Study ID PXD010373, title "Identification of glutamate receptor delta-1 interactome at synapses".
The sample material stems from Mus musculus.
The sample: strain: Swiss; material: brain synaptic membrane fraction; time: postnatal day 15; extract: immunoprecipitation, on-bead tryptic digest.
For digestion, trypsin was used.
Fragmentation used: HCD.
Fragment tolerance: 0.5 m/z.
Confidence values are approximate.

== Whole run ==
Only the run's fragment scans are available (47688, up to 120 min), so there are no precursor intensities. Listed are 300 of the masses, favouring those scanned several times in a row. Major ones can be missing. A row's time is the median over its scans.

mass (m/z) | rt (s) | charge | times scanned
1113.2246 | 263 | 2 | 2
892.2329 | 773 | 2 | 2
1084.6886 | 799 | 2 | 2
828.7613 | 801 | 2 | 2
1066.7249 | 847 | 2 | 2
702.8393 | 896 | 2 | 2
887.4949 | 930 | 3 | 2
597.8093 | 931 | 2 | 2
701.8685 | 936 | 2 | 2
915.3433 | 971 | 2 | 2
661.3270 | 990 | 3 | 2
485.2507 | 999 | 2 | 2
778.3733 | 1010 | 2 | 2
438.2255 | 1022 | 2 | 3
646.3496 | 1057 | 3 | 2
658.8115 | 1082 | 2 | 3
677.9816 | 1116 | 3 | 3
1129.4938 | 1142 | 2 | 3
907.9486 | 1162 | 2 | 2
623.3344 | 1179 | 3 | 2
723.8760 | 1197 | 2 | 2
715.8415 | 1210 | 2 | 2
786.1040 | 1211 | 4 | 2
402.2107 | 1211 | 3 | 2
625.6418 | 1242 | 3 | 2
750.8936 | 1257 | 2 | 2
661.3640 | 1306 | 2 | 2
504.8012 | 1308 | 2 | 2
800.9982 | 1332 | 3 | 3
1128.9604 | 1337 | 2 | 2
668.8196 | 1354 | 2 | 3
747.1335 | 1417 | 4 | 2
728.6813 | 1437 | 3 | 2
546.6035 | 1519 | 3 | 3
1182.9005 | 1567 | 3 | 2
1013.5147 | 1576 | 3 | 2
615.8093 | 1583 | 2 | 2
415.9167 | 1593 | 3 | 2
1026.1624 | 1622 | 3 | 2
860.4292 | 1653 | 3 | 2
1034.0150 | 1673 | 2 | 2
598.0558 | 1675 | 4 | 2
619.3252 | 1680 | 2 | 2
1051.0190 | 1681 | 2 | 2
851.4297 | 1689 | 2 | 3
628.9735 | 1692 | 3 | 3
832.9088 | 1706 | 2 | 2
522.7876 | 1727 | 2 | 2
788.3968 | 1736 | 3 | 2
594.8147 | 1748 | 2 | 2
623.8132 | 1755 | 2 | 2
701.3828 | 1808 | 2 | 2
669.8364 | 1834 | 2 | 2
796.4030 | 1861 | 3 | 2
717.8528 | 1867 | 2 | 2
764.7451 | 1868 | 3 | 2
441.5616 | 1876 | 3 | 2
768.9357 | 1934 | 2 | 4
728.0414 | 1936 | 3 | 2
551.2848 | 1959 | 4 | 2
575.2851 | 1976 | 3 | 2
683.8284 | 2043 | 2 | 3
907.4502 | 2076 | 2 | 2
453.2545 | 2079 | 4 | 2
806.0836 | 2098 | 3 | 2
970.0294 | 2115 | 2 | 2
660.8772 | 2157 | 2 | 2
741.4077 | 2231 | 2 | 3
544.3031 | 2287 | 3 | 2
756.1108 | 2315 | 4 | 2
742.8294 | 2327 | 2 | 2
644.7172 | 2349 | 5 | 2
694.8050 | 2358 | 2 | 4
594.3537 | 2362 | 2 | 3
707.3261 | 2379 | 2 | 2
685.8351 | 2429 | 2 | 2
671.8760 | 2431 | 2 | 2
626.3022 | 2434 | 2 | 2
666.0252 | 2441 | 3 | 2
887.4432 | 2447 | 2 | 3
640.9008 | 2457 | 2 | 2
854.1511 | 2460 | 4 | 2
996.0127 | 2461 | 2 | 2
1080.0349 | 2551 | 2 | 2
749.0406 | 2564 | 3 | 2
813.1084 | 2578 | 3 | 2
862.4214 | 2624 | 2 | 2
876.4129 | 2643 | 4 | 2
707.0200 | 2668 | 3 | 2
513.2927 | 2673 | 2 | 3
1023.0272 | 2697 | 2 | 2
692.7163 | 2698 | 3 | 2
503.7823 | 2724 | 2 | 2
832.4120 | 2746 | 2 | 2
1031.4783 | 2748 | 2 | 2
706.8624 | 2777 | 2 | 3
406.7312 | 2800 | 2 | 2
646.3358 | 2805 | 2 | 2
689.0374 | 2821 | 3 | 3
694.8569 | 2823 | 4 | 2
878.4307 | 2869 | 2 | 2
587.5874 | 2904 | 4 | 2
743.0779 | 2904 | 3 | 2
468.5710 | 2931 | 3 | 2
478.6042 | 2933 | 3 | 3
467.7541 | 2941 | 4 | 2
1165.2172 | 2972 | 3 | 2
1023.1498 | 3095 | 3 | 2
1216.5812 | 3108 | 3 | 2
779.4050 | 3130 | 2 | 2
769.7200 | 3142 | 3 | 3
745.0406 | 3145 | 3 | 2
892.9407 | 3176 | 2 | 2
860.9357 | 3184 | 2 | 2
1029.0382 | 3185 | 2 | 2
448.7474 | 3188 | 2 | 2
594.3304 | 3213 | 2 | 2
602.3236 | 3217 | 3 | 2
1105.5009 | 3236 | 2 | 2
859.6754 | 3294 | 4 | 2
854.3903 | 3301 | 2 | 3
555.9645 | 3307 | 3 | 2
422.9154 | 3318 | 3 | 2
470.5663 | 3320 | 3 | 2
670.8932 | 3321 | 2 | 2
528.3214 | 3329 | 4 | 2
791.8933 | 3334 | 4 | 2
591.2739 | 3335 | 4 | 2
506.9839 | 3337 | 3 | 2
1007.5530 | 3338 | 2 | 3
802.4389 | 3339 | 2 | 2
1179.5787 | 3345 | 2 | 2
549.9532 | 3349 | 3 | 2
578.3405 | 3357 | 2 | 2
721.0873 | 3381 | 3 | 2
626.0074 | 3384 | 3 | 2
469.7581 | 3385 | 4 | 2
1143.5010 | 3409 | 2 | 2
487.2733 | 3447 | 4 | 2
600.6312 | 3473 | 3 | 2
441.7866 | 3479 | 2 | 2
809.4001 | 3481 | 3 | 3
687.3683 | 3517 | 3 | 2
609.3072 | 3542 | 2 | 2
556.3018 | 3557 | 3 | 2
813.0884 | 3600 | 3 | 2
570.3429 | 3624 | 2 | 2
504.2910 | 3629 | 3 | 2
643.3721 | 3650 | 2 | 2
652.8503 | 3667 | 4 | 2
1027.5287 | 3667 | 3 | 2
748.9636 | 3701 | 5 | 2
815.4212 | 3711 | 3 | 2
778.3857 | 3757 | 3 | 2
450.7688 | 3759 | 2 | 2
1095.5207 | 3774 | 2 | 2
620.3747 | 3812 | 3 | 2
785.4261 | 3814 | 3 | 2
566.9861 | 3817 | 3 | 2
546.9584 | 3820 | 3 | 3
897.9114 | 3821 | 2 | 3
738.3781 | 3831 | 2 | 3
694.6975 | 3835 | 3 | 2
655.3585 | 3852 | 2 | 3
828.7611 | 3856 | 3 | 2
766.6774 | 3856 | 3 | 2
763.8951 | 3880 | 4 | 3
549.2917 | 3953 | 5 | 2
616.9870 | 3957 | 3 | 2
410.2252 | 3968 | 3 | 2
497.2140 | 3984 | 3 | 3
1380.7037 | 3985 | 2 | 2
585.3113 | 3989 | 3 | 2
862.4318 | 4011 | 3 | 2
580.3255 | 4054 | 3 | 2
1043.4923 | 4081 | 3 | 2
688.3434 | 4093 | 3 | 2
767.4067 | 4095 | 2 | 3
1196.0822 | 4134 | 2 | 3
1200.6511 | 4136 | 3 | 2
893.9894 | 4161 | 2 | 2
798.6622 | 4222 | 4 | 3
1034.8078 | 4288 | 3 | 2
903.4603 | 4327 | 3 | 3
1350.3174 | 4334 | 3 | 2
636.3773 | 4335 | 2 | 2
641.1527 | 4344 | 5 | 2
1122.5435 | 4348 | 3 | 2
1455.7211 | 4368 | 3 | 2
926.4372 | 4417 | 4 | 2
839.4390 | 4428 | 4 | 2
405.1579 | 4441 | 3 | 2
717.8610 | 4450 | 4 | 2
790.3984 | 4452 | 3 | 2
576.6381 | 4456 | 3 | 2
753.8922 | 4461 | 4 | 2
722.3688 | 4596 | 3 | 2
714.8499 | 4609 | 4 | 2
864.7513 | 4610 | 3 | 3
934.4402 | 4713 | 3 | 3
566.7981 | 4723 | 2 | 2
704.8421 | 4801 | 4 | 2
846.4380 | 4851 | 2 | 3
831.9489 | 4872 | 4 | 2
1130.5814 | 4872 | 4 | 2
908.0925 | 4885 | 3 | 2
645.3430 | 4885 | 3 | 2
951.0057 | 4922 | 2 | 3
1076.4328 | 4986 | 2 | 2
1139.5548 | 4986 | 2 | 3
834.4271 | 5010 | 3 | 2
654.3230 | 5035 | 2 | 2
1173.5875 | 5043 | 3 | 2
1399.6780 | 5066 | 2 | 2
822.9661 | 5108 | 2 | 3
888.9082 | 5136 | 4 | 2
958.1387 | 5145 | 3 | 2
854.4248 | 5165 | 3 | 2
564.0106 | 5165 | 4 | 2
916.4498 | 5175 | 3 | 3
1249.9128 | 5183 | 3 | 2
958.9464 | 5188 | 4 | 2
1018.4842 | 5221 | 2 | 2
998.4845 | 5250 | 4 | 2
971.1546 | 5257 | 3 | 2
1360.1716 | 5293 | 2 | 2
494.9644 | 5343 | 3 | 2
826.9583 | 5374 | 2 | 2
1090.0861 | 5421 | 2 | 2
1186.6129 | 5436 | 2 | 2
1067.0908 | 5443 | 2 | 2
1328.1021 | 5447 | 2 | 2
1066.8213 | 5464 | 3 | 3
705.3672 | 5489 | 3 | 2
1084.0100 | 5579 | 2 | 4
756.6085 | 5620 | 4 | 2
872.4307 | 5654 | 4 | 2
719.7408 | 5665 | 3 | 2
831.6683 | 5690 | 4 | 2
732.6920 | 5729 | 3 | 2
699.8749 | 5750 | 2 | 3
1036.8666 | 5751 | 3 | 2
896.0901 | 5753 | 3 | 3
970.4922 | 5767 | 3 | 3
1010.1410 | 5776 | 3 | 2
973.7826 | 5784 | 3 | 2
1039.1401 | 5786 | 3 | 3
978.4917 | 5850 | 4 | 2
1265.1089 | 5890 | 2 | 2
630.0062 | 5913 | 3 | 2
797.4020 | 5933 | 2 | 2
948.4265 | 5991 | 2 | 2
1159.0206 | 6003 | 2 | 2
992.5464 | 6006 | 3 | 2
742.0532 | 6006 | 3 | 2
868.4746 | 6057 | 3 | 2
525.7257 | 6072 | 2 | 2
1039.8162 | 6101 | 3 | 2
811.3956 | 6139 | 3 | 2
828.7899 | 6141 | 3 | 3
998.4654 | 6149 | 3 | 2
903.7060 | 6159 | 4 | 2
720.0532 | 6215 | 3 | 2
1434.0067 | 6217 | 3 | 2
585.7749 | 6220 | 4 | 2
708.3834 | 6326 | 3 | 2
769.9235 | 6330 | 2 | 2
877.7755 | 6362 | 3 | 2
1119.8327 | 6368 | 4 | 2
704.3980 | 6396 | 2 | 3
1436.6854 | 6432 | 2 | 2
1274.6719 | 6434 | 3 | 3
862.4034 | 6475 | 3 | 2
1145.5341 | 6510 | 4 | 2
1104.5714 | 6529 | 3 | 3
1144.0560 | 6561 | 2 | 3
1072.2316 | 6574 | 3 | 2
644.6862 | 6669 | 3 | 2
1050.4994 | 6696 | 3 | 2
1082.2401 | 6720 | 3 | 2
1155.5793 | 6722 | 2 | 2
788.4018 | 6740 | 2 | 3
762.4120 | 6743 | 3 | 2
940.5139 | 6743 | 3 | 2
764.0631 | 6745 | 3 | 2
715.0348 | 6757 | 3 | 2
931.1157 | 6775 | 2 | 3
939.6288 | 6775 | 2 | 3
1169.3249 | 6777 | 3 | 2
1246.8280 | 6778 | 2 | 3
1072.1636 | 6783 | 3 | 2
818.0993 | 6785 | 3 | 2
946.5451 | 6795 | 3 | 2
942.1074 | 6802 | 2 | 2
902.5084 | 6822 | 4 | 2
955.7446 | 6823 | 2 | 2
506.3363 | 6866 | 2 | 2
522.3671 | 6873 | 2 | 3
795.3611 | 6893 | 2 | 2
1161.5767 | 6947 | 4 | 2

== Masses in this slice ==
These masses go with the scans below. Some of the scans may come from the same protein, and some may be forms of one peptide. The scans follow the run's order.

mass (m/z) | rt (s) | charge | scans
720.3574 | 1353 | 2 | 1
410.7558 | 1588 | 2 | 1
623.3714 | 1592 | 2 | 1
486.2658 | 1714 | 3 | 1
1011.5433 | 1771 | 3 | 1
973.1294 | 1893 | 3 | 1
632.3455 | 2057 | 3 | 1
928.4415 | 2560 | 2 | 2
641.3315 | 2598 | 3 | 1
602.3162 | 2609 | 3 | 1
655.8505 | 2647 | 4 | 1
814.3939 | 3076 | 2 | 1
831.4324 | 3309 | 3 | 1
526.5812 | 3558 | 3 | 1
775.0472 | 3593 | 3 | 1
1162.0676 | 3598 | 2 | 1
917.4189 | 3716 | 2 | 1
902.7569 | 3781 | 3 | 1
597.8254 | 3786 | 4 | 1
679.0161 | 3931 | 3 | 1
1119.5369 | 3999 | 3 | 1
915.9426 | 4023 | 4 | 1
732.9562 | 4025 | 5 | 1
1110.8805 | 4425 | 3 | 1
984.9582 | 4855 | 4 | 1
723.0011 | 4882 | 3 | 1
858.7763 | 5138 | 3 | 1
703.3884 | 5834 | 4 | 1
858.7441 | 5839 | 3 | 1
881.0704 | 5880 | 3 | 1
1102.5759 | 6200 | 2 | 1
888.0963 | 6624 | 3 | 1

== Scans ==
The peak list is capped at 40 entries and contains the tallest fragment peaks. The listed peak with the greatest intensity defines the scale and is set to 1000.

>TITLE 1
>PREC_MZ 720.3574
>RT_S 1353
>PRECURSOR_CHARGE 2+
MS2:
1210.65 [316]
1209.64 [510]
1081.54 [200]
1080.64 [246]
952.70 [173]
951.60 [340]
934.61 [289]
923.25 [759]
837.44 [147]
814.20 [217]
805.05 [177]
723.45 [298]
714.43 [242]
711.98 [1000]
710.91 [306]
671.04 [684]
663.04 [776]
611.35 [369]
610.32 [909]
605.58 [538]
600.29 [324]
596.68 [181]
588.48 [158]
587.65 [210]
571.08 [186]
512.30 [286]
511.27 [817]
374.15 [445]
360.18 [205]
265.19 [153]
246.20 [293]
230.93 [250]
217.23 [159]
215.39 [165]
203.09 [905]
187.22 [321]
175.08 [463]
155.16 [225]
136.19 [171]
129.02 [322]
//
What each peak is: y1 175.08, y2 246.20, y3 374.15, y4 511.27, y5 610.32, y6 723.45, y7 837.44, y8 951.60, y9 1080.64, y10 1209.64, y10^2 605.58, y11^2 671.04, b3 360.18, a2 203.09, p-H2O^2 710.91, y4 13C 512.30, y5 13C 611.35, y8 13C 952.70, y9 13C 1081.54, y10 13C 1210.65
Possible sequences:
1) VMEENNIVHQAR: almost certain
Source protein: Oxysterol-binding protein (Osbpl7, A2A716)

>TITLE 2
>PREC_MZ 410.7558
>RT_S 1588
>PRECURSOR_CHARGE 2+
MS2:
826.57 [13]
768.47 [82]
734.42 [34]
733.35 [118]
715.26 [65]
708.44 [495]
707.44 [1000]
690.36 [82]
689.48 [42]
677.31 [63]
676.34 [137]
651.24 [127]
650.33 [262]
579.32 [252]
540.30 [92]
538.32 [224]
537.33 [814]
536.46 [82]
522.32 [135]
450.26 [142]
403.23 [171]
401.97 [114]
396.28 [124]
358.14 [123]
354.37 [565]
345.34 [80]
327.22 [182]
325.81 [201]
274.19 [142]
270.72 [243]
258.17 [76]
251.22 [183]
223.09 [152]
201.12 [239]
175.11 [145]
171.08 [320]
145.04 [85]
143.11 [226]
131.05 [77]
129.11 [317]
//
What each peak is: y3 450.26, y4 537.33, y5 650.33, y5^2 325.81, y6 707.44, y6^2 354.37, b2 171.08, y1-H2O 129.11, y6-H2O 689.48, y6-NH3 690.36, y6-H2O^2 345.34, a2 143.11, p-H2O^2 401.97, y4 13C 538.32, y5 13C 651.24, y6 13C 708.44
Possible sequences:
1) LGLSFRK: highly likely
Source protein: Breast carcinoma-amplified sequence 1 homolog (Bcas1, Q80YN3) (or a close relative)

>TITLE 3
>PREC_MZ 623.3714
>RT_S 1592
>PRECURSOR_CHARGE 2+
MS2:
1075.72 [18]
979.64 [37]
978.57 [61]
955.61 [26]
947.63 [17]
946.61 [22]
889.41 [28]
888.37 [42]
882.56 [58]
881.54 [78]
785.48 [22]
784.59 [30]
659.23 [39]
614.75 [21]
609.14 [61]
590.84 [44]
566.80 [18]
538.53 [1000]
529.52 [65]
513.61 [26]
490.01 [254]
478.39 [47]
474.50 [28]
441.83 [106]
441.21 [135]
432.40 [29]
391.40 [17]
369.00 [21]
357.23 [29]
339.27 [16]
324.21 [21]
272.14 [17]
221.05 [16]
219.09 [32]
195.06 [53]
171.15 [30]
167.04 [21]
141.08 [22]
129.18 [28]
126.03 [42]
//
What each peak is: y3 391.40, y7 784.59, y8 881.54, y8^2 441.21, y9 978.57, y9^2 490.01, y10^2 538.53, b2 171.15, y1-H2O 129.18, y9 13C 979.64
Possible sequences:
1) VAPPPPAPKPFK: highly likely
Source protein: Arf-GAP with GTPase, ANK repeat and PH domain-containing protein 2 (Agap2, Q3UHD9)

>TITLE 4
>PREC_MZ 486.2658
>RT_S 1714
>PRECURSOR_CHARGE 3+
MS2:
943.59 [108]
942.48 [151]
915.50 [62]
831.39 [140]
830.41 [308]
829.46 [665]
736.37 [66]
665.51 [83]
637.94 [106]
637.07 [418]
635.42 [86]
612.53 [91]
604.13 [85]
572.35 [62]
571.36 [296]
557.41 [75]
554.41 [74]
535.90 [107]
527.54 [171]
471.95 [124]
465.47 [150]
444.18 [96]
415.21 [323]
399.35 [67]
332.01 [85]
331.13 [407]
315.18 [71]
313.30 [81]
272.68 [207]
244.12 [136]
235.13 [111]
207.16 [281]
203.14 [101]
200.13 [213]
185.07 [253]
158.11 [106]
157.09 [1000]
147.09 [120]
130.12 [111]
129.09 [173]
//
What each peak is: y1 147.09, y5 604.13, y7 829.46, y7^2 415.21, y8 942.48, y8^2 471.95, y9^2 535.90, y10^2 571.36, y11^2 637.07, b2 185.07, y1-H2O 129.09, y2-H2O 200.13, a2 157.09, y7 13C 830.41, y8 13C 943.59
Possible sequences:
1) AIMAQLPQEEKAK: almost certain
Source protein: Catenin alpha-2 (Ctnna2, Q61301)

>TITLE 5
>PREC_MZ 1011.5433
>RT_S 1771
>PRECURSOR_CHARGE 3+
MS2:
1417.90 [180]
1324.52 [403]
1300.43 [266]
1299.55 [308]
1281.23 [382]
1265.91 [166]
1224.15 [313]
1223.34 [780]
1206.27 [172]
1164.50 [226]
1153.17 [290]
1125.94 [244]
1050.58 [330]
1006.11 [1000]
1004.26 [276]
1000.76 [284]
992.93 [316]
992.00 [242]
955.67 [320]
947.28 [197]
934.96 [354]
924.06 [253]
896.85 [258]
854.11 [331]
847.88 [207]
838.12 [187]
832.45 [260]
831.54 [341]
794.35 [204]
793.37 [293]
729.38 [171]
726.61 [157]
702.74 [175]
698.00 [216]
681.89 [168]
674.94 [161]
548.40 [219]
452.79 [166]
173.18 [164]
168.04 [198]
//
What each peak is: y7 729.38, y10 1050.58, y15^2 793.37, y23^2 1223.34, y24^3 854.11, b13^2 674.94, b19^2 992.00, a2 173.18
Possible sequences:
1) VTSVSNPTIKPHSVPSHTLPSHPLTPSSK: about even
Source protein: Rho guanine nucleotide exchange factor 7 (Arhgef7, Q9ES28), if the peptide is right

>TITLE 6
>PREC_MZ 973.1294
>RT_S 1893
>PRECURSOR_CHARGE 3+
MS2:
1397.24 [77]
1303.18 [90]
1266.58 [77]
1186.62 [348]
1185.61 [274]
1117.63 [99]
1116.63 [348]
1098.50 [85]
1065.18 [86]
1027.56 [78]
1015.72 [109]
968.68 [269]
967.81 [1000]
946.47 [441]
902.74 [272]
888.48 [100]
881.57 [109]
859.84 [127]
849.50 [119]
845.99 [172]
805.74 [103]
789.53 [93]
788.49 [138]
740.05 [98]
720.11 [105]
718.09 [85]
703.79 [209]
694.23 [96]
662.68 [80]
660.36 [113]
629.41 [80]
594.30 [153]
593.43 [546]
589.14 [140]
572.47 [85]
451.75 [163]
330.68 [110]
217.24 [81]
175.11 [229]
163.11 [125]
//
What each peak is: y1 175.11, y6 660.36, y6^2 330.68, y7 788.49, y11 1185.61, y11^2 593.43, y13^2 703.79, b9 1015.72, b10 1116.63, b10-H2O 1098.50, b8^2 or y8^2 451.75, y8 or b8 902.74, b10 13C 1117.63
Possible sequences:
1) VADREPSFLTPQGNGYPADNQPGGHHR: highly likely
Source protein: Rho GTPase-activating protein 39 (Arhgap39, P59281)

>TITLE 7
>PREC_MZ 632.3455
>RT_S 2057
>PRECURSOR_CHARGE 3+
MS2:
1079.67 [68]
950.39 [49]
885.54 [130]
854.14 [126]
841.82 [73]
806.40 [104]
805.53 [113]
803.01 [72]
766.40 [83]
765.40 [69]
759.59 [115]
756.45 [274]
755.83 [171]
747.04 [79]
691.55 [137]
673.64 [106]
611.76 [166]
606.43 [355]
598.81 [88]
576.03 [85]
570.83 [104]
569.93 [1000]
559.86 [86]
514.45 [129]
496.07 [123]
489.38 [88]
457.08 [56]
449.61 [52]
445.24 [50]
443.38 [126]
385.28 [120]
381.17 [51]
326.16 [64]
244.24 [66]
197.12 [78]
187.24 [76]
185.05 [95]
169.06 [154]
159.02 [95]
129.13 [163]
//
What each peak is: y5 673.64, y7 885.54, y7^2 443.38, y11^2 606.43, y13^2 691.55, y14^2 755.83, y15^2 805.53, y16^2 854.14, y16^3 569.93, y17^3 598.81, b4 385.28, b5 514.45, b13^2 611.76, y1-H2O 129.13, y14-H2O^2 747.04
Possible sequences:
1) TSPVEGLPGTAPDLEKRK: almost certain
Source protein: Plasma membrane calcium-transporting ATPase 2 (Atp2b2, Q9R0K7)

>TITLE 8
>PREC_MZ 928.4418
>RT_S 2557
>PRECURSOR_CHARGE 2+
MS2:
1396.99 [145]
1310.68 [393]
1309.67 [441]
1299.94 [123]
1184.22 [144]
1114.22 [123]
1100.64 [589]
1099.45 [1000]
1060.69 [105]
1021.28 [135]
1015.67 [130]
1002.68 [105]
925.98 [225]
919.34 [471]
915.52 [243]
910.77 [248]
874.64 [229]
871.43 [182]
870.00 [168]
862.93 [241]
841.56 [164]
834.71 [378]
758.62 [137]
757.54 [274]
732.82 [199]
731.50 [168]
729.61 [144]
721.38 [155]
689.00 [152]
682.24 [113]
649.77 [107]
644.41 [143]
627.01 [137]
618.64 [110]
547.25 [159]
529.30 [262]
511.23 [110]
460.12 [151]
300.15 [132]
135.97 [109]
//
What each peak is: y7 731.50, y9 915.52, y10 1002.68, y11 1099.45, y13 1309.67, y17^2 834.71, y18^2 862.93, b5 460.12, b7 644.41, b8 757.54, b6-H2O or y5-H2O 529.30, b6 or y5 547.25, p-H2O^2 919.34, b8 13C 758.62, y11 13C 1100.64, y13 13C 1310.68
Possible sequences:
1) MGPSSSPIPSPSPSPTDSK: almost certain
Source protein: Protein kinase C gamma type (Prkcg, P63318)

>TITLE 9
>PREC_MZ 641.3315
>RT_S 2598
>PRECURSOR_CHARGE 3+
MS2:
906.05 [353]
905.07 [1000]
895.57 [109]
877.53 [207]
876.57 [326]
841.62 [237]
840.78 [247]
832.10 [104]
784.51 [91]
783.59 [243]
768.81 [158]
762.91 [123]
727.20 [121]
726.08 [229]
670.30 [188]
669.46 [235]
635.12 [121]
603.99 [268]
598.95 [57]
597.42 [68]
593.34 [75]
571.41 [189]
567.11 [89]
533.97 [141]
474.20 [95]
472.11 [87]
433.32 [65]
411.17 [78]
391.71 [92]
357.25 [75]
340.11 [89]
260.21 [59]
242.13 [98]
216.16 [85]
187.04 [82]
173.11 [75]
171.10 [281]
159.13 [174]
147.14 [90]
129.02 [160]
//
What each peak is: y1 147.14, y2 260.21, y12^2 726.08, y13^2 783.59, y14^2 840.78, y15^2 876.57, y16^2 905.07, b2 171.10, b3 242.13, b4 357.25, b5 472.11, y1-H2O 129.02, y10^2 or y16^3 603.99, y11^2 or b12-H2O^2 669.46, b15^2 or y14-H2O^2 832.10
Possible sequences:
1) LGADDIMPERQEGHLLK: almost certain
Source protein: Oxysterol-binding protein (Osbpl7, A2A716)

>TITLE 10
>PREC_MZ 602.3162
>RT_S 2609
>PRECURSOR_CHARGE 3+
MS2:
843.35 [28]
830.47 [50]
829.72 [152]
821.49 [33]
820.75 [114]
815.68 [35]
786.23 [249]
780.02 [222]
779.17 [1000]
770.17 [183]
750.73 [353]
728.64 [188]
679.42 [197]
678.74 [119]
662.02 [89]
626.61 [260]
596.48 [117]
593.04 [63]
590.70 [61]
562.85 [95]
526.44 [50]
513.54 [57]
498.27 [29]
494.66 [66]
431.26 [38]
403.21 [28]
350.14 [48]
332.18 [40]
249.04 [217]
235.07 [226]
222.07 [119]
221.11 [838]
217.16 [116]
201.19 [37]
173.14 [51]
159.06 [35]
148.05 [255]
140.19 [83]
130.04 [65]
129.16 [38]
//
What each peak is: y7 779.17, y11^2 626.61, b2 235.07, b11^2 679.42, b12^2 728.64, y1-NH3 130.04, b13^2 or y13^2 786.23, b14^2 or y14^2 829.72, p-H2O^3 596.48, y7 13C 780.02
Possible sequences:
1) M[+15.9949]SRYLLFVLSMVDSK: about even
Source protein: Uncharacterized protein (Gm20038, Q3UPM0), if the peptide is right

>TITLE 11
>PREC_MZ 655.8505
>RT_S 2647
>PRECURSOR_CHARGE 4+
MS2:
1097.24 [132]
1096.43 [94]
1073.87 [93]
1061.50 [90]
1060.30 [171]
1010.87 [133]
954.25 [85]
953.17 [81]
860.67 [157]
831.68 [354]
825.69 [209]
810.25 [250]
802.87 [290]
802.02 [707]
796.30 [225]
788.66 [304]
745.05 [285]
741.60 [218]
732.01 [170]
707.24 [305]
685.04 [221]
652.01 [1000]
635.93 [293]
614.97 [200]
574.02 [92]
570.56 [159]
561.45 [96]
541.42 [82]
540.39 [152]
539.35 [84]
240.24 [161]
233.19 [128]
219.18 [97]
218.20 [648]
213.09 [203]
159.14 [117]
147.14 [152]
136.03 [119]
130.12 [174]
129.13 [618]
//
What each peak is: y1 147.14, y2 218.20, y13^2 685.04, y14^2 741.60, y15^2 810.25, y16^2 860.67, y16^3 574.02, y18^2 953.17, y19^2 1010.87, y20^2 1060.30, y20^3 707.24, y21^3 745.05, y22^3 788.66, y23^3 831.68, b10^2 570.56, b20^2 1096.43, b22^3 802.02, y1-H2O 129.13, b2-H2O 240.24, y15^3 or y6-H2O 540.39, b23^3 or y23-H2O^3 825.69
Possible sequences:
1) KEMLVDGQTHLVLIREEAGAPDAK: almost certain
Source protein: Arf-GAP with GTPase, ANK repeat and PH domain-containing protein 2 (Agap2, Q3UHD9)

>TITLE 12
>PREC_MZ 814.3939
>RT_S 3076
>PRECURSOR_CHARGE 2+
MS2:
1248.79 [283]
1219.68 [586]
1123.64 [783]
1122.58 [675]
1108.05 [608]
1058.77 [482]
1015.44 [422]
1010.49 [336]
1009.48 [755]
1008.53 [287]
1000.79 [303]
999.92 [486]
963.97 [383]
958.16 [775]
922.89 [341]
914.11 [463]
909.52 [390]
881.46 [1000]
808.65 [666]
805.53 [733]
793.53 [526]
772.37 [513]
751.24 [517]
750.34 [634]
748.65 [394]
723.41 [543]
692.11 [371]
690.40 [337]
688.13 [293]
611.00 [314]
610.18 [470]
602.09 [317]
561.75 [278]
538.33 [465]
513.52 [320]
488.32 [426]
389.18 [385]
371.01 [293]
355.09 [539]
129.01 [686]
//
What each peak is: y4 538.33, y6 750.34, y7 881.46, y8 1009.48, y9 1122.58, y9^2 561.75, b11 1219.68, b4-H2O 389.18, b5-H2O or b9^2 488.32, p-H2O^2 805.53, y8 13C 1010.49
Possible sequences:
1) SMSTVIKMPDESFR: almost certain
Source protein: Plasma membrane calcium-transporting ATPase 2 (Atp2b2, Q9R0K7)

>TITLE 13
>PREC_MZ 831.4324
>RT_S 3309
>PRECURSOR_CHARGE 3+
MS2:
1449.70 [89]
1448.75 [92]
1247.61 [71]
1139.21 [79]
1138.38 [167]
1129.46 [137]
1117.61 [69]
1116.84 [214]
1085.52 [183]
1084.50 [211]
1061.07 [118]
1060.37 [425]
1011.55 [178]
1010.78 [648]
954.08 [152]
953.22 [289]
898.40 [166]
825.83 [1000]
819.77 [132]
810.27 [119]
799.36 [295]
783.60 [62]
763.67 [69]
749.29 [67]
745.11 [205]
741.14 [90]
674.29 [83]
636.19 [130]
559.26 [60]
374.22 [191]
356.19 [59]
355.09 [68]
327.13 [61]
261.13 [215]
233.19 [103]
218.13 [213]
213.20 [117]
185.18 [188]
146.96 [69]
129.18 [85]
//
Relative to scan 11, the neutral mass is about 128.10 Da lighter. The peaks in common include that scan's y1, y2, y15^2, y18^2, y19^2, y20^2 and y21^3.
What each peak is: y1 146.96, y2 218.13, y15^2 810.27, y18^2 953.22, y19^2 1010.78, y19^3 674.29, y20^2 1060.37, y21^2 1116.84, y21^3 745.11, b2 261.13, b3 374.22, b21^2 1138.38, y1-H2O 129.18, a2 233.19, b21-H2O^2 or b21-NH3^2 1129.46, p-H2O^3 825.83
Possible sequences:
1) EMLVDGQTHLVLIREEAGAPDAK: highly likely
Source protein: Arf-GAP with GTPase, ANK repeat and PH domain-containing protein 2 (Agap2, Q3UHD9)

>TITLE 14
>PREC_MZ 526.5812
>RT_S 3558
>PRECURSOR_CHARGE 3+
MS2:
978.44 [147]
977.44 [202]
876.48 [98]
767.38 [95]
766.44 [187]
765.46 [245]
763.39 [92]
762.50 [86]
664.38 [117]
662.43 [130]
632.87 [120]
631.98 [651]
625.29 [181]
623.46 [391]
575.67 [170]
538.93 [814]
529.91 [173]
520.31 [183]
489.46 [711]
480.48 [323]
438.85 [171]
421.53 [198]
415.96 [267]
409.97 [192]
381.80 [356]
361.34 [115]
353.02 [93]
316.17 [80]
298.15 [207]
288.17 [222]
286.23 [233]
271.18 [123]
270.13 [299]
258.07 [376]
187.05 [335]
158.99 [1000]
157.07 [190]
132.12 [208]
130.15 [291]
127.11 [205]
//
What each peak is: y2 361.34, y4 625.29, y5 762.50, y5^2 381.80, y6 876.48, y6^2 438.85, y7 977.44, y7^2 489.46, y8^2 538.93, y9^2 631.98, b2 316.17, y1-H2O 157.07, y7-H2O^2 480.48, y8-H2O^2 529.91, b2-H2O 298.15, a2 288.17, Imm-W 158.99, y7 13C 978.44
Possible sequences:
1) EWWVTNHTYWR: almost certain
Source protein: Oxysterol-binding protein (Osbpl7, A2A716)

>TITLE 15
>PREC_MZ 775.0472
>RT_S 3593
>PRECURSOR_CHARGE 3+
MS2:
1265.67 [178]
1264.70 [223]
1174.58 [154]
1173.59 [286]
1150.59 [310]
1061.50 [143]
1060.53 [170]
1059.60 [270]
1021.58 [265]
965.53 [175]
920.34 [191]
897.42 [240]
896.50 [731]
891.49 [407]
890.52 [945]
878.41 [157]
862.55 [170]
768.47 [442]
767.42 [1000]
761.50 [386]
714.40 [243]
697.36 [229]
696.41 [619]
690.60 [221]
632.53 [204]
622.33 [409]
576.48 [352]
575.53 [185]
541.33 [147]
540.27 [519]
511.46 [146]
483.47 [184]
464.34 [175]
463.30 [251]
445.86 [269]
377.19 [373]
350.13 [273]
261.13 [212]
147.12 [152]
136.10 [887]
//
What each peak is: y1 147.12, y3 377.19, y4 540.27, y6 696.41, y7 767.42, y8 896.50, y9 1059.60, y10 1173.59, b3 350.13, b4 463.30, b5 576.48, b6 690.60, b7 761.50, b8 890.52, b8^2 445.86, b9 1021.58, b9^2 511.46, b10 1150.59, b11 1264.70, b12^2 714.40, y5-NH3 622.33, y8-H2O 878.41, a8 862.55, Imm-Y 136.10, y4 13C 541.33, y6 13C 697.36, y7 13C 768.47, b8 13C 891.49, y8 13C 897.42, y9 13C 1060.53, y10 13C 1174.58, b11 13C 1265.67
Possible sequences:
1) VIHIINAEMENYEAGVYTEK: almost certain
Source protein: Catenin alpha-2 (Ctnna2, Q61301)

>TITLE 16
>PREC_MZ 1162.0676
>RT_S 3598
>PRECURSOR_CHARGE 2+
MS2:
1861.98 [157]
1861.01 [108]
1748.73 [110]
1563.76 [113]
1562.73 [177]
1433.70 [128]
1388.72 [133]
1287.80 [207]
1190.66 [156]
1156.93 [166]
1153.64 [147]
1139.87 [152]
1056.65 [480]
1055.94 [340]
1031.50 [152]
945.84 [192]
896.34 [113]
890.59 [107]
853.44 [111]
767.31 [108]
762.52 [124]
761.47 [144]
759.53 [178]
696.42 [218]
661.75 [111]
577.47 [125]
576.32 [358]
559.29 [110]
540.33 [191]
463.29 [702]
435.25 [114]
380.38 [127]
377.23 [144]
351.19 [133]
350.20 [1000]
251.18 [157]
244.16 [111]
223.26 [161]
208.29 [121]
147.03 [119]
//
The same neutral mass as scan 15, at another charge and at about the same time. Recurring here: that scan's b7, b8, y1, y3, y4, y6, y7 and y8.
What each peak is: y1 147.03, y3 377.23, y4 540.33, y6 696.42, y7 767.31, y8 896.34, y12 1433.70, y13 1562.73, y16 1861.01, y18^2 1055.94, b3 350.20, b4 463.29, b5 576.32, b7 761.47, b8 890.59, a4 435.25, b3 13C 351.19, b5 13C 577.47, y13 13C 1563.76
Possible sequences:
1) VIHIINAEMENYEAGVYTEK: almost certain
Source protein: Catenin alpha-2 (Ctnna2, Q61301)

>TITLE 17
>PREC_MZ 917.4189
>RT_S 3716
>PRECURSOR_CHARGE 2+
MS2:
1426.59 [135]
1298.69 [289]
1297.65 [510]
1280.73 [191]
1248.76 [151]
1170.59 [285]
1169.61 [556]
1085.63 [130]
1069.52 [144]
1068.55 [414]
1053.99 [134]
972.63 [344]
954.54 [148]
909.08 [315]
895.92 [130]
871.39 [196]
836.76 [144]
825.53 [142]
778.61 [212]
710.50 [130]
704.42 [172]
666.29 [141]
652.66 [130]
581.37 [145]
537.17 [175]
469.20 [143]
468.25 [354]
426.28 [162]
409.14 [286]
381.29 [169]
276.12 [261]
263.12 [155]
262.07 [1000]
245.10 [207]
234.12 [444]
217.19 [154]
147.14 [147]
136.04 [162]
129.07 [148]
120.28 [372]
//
What each peak is: y1 147.14, y4 468.25, y5 581.37, y6 710.50, y7 825.53, y8 954.54, y9 1068.55, y10 1169.61, y11 1297.65, b2 262.07, b3 409.14, b4 537.17, y1-H2O 129.07, y2-NH3 217.19, y12-H2O^2 704.42, b2-NH3 245.10, y2 or a2 234.12, y3 or a3 381.29, y4 13C 469.20, y9 13C 1069.52, y10 13C 1170.59, y11 13C 1298.69
Possible sequences:
1) FNFQQTNEDELSFSK: almost certain
Source protein: Rho guanine nucleotide exchange factor 7 (Arhgef7, Q9ES28)

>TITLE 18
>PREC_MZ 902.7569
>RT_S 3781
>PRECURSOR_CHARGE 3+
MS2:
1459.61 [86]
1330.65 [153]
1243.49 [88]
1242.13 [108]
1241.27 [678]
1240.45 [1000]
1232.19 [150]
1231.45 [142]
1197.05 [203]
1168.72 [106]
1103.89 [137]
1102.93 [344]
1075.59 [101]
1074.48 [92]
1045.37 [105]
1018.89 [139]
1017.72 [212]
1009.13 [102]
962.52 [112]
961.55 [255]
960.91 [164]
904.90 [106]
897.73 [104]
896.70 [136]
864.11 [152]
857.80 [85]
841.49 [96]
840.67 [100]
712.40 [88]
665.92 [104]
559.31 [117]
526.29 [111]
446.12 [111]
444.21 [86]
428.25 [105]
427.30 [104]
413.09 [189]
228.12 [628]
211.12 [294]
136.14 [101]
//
What each peak is: y3 413.09, y4 526.29, y6 712.40, y11 1243.49, y12 1330.65, y12^2 665.92, y12^3 444.21, y13 1459.61, y15^2 840.67, y17^2 960.91, y19^2 1074.48, y20^2 1102.93, y23^2 1240.45, b2 228.12, b2-NH3 211.12, y18^2 or b20-H2O^2 1017.72, p-H2O^3 896.70, Imm-Y 136.14
Possible sequences:
1) VQSGMGLILQGYESGSEEEGEIHEK: almost certain
Source protein: Serine/threonine-protein kinase PRP4 homolog (Prp4k, Q61136)

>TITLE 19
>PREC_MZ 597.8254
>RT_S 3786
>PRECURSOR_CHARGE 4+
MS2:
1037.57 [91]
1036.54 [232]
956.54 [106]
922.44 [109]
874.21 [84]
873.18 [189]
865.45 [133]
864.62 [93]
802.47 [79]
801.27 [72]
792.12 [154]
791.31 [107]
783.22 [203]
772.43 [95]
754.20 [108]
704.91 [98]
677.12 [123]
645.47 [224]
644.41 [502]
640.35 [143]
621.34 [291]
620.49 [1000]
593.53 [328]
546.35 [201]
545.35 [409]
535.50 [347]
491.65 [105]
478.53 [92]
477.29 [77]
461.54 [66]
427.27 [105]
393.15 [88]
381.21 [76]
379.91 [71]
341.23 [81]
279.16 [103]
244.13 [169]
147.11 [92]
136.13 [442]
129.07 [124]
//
What each peak is: y1 147.11, y2 244.13, y3 381.21, y6^2 393.15, y8 956.54, y9^2 535.50, y11^2 620.49, y12^2 677.12, y14^2 791.31, y15^2 873.18, b3 341.23, b5 545.35, b6 644.41, b9 1036.54, b15^2 802.47, a1 or y1-H2O 129.07, b8 or y16^2 922.44, p-H2O^4 593.53, Imm-Y 136.13, b6 13C 645.47, b9 13C 1037.57
Possible sequences:
1) RALFGVYDNIGILGNFEKHPK: almost certain
Source protein: Large ribosomal subunit protein mL51 (Mrpl51, Q9CPY1)

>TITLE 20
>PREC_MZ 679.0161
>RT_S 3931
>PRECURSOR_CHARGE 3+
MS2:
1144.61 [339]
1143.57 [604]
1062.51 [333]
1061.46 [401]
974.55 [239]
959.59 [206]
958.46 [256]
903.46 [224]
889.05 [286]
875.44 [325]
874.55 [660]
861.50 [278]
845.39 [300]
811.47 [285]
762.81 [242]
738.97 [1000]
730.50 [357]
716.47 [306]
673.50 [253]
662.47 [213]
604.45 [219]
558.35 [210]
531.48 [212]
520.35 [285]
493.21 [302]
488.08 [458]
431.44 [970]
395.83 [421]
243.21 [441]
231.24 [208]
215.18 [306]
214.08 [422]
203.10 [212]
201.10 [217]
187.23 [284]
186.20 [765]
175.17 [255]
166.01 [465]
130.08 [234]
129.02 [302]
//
What each peak is: y1 166.01, y7 845.39, y9 1061.46, b6 662.47, b7^2 395.83, b8 861.50, b8^2 431.44, b9 974.55, b9^2 488.08, b10^2 or y9^2 531.48, y9 13C 1062.51
Possible sequences:
1) KHISPVQALSEFKAMDSF: highly likely
Source protein: Catenin alpha-2 (Ctnna2, Q61301)

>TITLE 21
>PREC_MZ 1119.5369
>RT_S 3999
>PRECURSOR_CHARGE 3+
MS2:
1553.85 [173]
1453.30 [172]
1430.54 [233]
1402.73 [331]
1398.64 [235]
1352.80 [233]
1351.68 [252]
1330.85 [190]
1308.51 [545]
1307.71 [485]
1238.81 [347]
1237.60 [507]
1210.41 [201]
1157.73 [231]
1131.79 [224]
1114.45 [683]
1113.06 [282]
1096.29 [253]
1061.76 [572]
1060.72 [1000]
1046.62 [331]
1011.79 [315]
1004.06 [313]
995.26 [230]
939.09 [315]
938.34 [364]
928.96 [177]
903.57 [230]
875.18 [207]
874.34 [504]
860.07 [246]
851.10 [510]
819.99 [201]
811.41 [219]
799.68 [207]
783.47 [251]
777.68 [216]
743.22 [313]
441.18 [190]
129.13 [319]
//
What each peak is: y3 441.18, y8 1011.79, y10 1237.60, y11 1351.68, b14^2 743.22, b16^2 860.07, b17^2 903.57, b20^2 1060.72, b15-H2O 1553.85, b15-H2O^2 777.68, b16-H2O^2 851.10, a1 or y1-H2O 129.13, y14^2 or b23-H2O^3 819.99, y11 13C 1352.80
Possible sequences:
1) RLHSLSISSDTTADSFSSLNPEEQEALYMK: highly likely
Source protein: Oxysterol-binding protein (Osbpl7, A2A716)

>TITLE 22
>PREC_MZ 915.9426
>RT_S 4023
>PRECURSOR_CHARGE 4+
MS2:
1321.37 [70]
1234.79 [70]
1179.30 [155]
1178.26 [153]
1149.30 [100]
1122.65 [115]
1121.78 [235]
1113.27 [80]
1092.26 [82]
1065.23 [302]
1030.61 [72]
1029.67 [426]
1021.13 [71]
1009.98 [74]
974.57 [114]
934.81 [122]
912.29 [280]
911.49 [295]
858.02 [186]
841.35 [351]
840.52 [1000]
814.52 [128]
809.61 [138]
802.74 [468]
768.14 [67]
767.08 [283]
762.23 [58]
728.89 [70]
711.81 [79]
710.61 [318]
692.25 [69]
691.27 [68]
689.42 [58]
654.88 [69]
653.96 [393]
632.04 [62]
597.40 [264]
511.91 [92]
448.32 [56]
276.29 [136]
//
What each peak is: y2 276.29, y4 448.32, y7 691.27, y8 762.23, y16^2 858.02, y19^2 1029.67, y20^2 1065.23, y21^2 1121.78, y22^2 1178.26, y23^2 1234.79, b7 814.52, b9^2 511.91, b11^2 597.40, b12^2 653.96, b14^2 767.08, b15^2 802.74, b20^2 1092.26, b21^2 1149.30, b22^3 809.61, b28^3 1009.98, b13^2 or y20^3 710.61, p-H2O^4 911.49
Possible sequences:
1) SEINRVDAHGNILLAPMDVHNEMNEVAGSVGDTR: almost certain
Source protein: Gamma-aminobutyric acid receptor subunit beta-3 (Gabrb3, P63080)

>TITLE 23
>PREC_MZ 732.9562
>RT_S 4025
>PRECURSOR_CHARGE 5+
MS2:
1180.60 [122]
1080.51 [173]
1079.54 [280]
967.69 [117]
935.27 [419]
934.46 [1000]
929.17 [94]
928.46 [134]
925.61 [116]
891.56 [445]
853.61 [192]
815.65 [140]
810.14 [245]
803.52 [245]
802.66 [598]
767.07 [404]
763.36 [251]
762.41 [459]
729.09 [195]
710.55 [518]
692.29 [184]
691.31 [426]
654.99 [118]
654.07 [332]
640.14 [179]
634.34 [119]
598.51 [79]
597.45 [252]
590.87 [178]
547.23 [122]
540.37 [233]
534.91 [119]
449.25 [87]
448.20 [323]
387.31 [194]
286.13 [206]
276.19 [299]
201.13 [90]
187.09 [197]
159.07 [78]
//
The same neutral mass as scan 22, in a different charge state and at about the same time. Recurring here: scan 22's b11^2, b12^2, b14^2, b15^2, y2, y4, y7 and y8.
What each peak is: y2 276.19, y4 448.20, y5 547.23, y6 634.34, y7 691.31, y8 762.41, b10 1079.54, b10^2 540.37, b11^2 597.45, b12^2 654.07, b14^2 767.07, b15^2 802.66, b25^3 934.46, b13^2 or y20^3 710.55, y4 13C 449.25, y7 13C 692.29, y8 13C 763.36, b10 13C 1080.51
Possible sequences:
1) SEINRVDAHGNILLAPMDVHNEMNEVAGSVGDTR: highly likely
Source protein: Gamma-aminobutyric acid receptor subunit beta-3 (Gabrb3, P63080)

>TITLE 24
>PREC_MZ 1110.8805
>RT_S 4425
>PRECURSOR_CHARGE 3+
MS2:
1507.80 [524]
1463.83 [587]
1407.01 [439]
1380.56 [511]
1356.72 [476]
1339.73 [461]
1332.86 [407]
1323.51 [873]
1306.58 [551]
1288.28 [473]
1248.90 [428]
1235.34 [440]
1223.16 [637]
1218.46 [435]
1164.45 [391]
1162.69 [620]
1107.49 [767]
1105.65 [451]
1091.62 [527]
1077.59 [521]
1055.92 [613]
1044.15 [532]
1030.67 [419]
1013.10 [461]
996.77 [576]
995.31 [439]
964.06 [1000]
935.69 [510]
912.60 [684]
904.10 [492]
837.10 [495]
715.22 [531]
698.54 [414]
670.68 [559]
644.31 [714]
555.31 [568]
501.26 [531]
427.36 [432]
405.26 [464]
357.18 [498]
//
What each peak is: y6 644.31, y7 715.22, y13 1306.58, y18^2 912.60, y20^2 996.77, y28^2 1463.83, b4 405.26, b12 1339.73, b14 1507.80, b19^2 1013.10, b24^2 1235.34
Possible sequences:
1) VYAADPYHHTLAPAPTYGVGAMNAFAPLTDAK: about even
Source protein: RNA binding protein fox-1 homolog 1 (Rbfox1, Q9JJ43), if the peptide is right

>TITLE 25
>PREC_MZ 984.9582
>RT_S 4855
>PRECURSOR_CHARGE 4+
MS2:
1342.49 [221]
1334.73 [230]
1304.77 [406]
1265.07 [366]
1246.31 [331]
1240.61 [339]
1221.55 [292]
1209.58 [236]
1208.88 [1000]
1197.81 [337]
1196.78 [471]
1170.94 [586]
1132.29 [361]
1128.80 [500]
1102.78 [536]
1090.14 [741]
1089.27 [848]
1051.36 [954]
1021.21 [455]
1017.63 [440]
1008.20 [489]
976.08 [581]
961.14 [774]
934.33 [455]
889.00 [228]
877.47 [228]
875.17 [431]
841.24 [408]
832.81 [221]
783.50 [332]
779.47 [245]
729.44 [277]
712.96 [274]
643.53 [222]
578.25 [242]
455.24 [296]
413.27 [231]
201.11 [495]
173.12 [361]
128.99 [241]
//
What each peak is: y3 413.27, y7 841.24, y17^2 961.14, y18^2 1017.63, y20^2 1102.78, y21^3 779.47, y22^2 1196.78, y29^3 1051.36, y30^3 1089.27, y31^3 1132.29, y34^3 1246.31, b2 201.11, b13^2 729.44, y1-H2O 128.99, a2 173.12
Possible sequences:
1) AELDNELMEGKVQSGMGLILQGYESGSEEEGEIHEK as its M+1 isotope: about even
2) AELDNELMEGKVQSGMGLILQ[+0.9840]GYESGSEEEGEIHEK: less likely
3) AELDN[+0.9840]ELMEGKVQSGMGLILQGYESGSEEEGEIHEK: less likely
Source protein: Serine/threonine-protein kinase PRP4 homolog (Prp4k, Q61136), if the peptide is right

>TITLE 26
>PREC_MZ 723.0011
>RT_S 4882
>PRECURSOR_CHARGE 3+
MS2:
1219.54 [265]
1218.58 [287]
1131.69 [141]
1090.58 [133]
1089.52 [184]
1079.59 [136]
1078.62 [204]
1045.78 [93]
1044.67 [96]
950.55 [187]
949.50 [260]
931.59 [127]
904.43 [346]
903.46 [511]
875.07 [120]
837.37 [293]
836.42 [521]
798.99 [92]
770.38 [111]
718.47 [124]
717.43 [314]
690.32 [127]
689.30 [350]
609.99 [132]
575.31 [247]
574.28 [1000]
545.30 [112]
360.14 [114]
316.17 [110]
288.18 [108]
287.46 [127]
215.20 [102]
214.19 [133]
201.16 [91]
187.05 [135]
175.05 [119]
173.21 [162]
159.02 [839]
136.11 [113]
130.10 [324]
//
What each peak is: y1 175.05, y5 574.28, y6 689.30, y7 836.42, y8 949.50, y9 1078.62, b3^2 173.21, b7 903.46, b8 1089.52, b8^2 545.30, b9 1218.58, b9^2 609.99, Imm-W 159.02, y5 13C 575.31, y6 13C 690.32, y7 13C 837.37, b7 13C 904.43, y8 13C 950.55, y9 13C 1079.59, b8 13C 1090.58, b9 13C 1219.54
Possible sequences:
1) RTSEDQWWELFDPNTSR: almost certain
Source protein: Rho GTPase-activating protein 39 (Arhgap39, P59281)

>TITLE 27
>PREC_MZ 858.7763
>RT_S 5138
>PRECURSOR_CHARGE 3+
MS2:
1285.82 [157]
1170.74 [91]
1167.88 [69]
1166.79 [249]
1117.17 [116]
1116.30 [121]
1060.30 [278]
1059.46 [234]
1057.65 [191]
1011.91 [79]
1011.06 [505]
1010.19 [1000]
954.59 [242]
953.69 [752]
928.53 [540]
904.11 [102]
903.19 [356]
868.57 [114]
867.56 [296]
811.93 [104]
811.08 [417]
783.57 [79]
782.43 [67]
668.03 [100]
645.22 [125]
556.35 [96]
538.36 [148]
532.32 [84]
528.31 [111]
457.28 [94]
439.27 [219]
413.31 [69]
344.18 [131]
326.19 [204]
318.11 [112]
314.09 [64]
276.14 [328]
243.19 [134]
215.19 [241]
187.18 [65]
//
What each peak is: y2 276.14, y11^2 668.03, y13^2 782.43, y14^2 811.08, y15^2 867.56, y16^2 903.19, y17^2 953.69, y18^2 1010.19, y19^2 1059.46, y20^2 1116.30, y21^2 1166.79, b2 243.19, b3 344.18, b4 457.28, b5 556.35, y3-H2O^2 187.18, b3-H2O 326.19, b4-H2O 439.27, b5-H2O 538.36, a2 215.19, a5 528.31
Possible sequences:
1) ELTLVLTAIGNDTANRVWESDTR: almost certain
Source protein: Arf-GAP with GTPase, ANK repeat and PH domain-containing protein 2 (Agap2, Q3UHD9)

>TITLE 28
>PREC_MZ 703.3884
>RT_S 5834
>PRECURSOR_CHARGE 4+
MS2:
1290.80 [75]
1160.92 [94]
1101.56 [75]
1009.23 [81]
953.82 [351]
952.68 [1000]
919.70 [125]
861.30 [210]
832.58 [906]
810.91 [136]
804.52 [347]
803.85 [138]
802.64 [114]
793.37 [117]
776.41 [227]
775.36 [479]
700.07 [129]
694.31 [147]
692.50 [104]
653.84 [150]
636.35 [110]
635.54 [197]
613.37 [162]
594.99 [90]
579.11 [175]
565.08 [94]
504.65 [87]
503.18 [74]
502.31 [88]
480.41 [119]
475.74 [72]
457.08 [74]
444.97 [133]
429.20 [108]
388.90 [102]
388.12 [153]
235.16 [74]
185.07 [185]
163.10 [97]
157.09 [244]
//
What each peak is: y6 804.52, y12^2 775.36, y13^2 810.91, y16^2 952.68, y16^3 635.54, y17^2 1009.23, b4 480.41, b5 579.11, b6 692.50, b7 793.37, b9^2 502.31, y1-H2O 157.09
Possible sequences:
1) HQTLVLTLPSVAFLEDKLLWQDSR as its M+1 isotope: highly likely
Source protein: Large ribosomal subunit protein uL4m (Mrpl4, Q9DCU6)

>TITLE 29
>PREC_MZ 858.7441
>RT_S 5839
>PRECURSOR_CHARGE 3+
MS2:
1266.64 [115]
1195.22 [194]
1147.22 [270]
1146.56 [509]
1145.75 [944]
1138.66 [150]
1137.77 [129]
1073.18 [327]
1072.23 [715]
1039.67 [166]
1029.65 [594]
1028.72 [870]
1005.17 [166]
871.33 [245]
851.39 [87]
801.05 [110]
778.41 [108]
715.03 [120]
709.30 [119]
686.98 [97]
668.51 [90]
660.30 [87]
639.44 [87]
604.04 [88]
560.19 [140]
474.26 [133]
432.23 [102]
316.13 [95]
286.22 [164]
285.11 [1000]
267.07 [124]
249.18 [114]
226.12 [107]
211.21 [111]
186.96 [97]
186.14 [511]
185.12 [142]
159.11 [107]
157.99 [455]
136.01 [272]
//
What each peak is: y4 560.19, y6 778.41, y9 1137.77, y15^2 871.33, y18^2 1028.72, y19^3 715.03, y20^2 1145.75, y21^2 1195.22, b2 186.14, b3 285.11, b3-H2O 267.07, a2 157.99, y3 or b4 432.23, y19^2 or b20^2 1072.23
Possible sequences:
1) NAVFSPSMFGSALQEVMSMQKER: highly likely
Source protein: Rho GTPase-activating protein 39 (Arhgap39, P59281)

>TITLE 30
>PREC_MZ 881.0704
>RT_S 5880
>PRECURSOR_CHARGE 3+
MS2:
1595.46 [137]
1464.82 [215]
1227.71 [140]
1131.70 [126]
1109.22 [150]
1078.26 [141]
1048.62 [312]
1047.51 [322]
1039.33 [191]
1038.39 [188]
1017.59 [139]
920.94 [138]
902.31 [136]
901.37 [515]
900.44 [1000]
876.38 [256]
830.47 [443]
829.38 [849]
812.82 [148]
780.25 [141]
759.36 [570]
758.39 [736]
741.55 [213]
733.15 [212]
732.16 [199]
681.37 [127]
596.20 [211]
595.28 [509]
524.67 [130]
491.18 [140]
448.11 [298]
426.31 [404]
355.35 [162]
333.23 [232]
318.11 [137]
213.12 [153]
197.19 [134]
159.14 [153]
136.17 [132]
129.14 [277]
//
What each peak is: y3 333.23, y4 448.11, y5 595.28, y6 758.39, y7 829.38, y8 900.44, y9 1047.51, y14^2 812.82, b3 355.35, b4 426.31, b9 1017.59, b13^2 732.16, a7 741.55, Imm-Y 136.17, y5 13C 596.20, y7 13C 830.47, y8 13C 901.37
Possible sequences:
1) KILAPDMFTESDDMFAAYFDSAR: almost certain
Source protein: Serine/threonine-protein kinase PRP4 homolog (Prp4k, Q61136)

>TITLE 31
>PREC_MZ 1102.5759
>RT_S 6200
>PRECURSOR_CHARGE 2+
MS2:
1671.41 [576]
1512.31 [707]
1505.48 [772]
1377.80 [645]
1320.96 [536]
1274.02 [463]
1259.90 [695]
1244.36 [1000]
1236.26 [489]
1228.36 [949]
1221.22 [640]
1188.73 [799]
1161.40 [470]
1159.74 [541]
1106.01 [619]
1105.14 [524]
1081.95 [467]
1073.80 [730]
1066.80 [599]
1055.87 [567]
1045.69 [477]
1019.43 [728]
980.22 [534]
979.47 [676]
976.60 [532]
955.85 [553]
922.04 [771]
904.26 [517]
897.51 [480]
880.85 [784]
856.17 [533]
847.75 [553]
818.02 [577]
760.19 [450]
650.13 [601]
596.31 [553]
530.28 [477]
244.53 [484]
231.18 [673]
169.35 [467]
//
What each peak is: no ion series assigned
Possible sequences: no reliable match

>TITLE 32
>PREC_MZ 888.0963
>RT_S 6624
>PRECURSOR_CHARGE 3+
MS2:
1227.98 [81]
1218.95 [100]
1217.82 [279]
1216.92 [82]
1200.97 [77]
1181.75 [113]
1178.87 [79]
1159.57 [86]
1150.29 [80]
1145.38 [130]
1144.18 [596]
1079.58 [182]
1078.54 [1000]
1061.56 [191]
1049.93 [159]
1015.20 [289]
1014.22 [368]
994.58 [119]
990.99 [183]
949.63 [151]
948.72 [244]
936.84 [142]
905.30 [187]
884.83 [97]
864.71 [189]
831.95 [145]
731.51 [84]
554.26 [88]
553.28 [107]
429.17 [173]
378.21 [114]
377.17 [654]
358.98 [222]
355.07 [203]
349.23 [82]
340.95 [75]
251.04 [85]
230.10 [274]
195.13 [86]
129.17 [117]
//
What each peak is: y4 553.28, y15^2 831.95, y16^2 905.30, y18^2 1014.22, y19^2 1049.93, y20^2 1078.54, b2 230.10, b3 377.17, b16^2 864.71, y1-H2O 129.17, y10-NH3 1159.57, a3 349.23, y17^2 or b18^2 948.72, b3 13C 378.21
Possible sequences:
1) NDFMGAMSFGVSELLKAPVDGWYK: highly likely
Source protein: Protein kinase C gamma type (Prkcg, P63318)

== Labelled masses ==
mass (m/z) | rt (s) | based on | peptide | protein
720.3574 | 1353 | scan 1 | VMEENNIVHQAR | Osbpl7
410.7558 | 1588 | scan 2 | LGLSFRK | Bcas1 (or a close relative)
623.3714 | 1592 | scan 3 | VAPPPPAPKPFK | Agap2
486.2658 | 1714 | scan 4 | AIMAQLPQEEKAK | Ctnna2
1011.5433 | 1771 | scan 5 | VTSVSNPTIKPHSVPSHTLPSHPLTPSSK (uncertain) | Arhgef7, if the peptide is right
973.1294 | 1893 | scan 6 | VADREPSFLTPQGNGYPADNQPGGHHR | Arhgap39
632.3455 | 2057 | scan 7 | TSPVEGLPGTAPDLEKRK | Atp2b2
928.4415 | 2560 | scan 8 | MGPSSSPIPSPSPSPTDSK | Prkcg
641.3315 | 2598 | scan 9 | LGADDIMPERQEGHLLK | Osbpl7
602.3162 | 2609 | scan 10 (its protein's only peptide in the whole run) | M[+15.9949]SRYLLFVLSMVDSK (uncertain) | Uncharacterized protein (Q3UPM0), if the peptide is right (rests on one peptide)
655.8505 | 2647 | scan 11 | KEMLVDGQTHLVLIREEAGAPDAK | Agap2
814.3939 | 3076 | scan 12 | SMSTVIKMPDESFR | Atp2b2
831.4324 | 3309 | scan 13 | EMLVDGQTHLVLIREEAGAPDAK | Agap2
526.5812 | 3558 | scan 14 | EWWVTNHTYWR | Osbpl7
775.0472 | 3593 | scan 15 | VIHIINAEMENYEAGVYTEK | Ctnna2
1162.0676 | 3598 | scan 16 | VIHIINAEMENYEAGVYTEK | Ctnna2
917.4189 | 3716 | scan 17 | FNFQQTNEDELSFSK | Arhgef7
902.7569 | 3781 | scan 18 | VQSGMGLILQGYESGSEEEGEIHEK | Prp4k
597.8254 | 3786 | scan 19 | RALFGVYDNIGILGNFEKHPK | Mrpl51
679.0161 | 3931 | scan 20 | KHISPVQALSEFKAMDSF | Ctnna2
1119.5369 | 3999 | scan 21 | RLHSLSISSDTTADSFSSLNPEEQEALYMK | Osbpl7
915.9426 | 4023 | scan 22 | SEINRVDAHGNILLAPMDVHNEMNEVAGSVGDTR | Gabrb3
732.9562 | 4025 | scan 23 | SEINRVDAHGNILLAPMDVHNEMNEVAGSVGDTR | Gabrb3
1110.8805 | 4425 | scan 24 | VYAADPYHHTLAPAPTYGVGAMNAFAPLTDAK (uncertain) | Rbfox1, if the peptide is right
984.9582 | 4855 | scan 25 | AELDNELMEGKVQSGMGLILQGYESGSEEEGEIHEK as its M+1 isotope (only a guess) | Prp4k, if the peptide is right
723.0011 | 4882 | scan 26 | RTSEDQWWELFDPNTSR | Arhgap39
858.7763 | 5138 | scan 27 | ELTLVLTAIGNDTANRVWESDTR | Agap2
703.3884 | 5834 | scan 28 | HQTLVLTLPSVAFLEDKLLWQDSR as its M+1 isotope | Mrpl4
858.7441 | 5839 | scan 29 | NAVFSPSMFGSALQEVMSMQKER | Arhgap39
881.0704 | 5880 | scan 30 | KILAPDMFTESDDMFAAYFDSAR | Prp4k
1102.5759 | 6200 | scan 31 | no label | -
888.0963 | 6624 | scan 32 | NDFMGAMSFGVSELLKAPVDGWYK | Prkcg

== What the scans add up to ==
- Scans 1, 9, 14 and 21: 4 peptides of Oxysterol-binding protein (Osbpl7, A2A716). These scans cover residues 40-56, 346-375, 788-799 and 811-821 of its 837 residues.
- Scans 3, 11, 13 and 27: 4 peptides of Arf-GAP with GTPase, ANK repeat and PH domain-containing protein 2 (Agap2, Q3UHD9). These scans cover residues 180-191, 438-461 and 988-1010 of its 1186 residues.
- Scans 4, 15, 16 and 20: 3 peptides of Catenin alpha-2 (Ctnna2, Q61301). These scans cover residues 550-569, 670-682 and 936-953 of its 953 residues.
- Scans 6, 26 and 29: 3 peptides of Rho GTPase-activating protein 39 (Arhgap39, P59281). These scans cover residues 63-79, 213-239 and 904-926 of its 1107 residues.
- Scans 7 and 12: 2 peptides of Plasma membrane calcium-transporting ATPase 2 (Atp2b2, Q9R0K7). These scans cover residues 62-79 and 563-576 of its 1198 residues.
- Scans 8 and 32: 2 peptides of Protein kinase C gamma type (Prkcg, P63318). These scans cover residues 253-276 and 317-335 of its 697 residues.
- Scans 18 and 30: 2 peptides of Serine/threonine-protein kinase PRP4 homolog (Prp4k, Q61136). These scans cover residues 130-154 and 626-648 of its 1007 residues. Scan 25 may belong here too.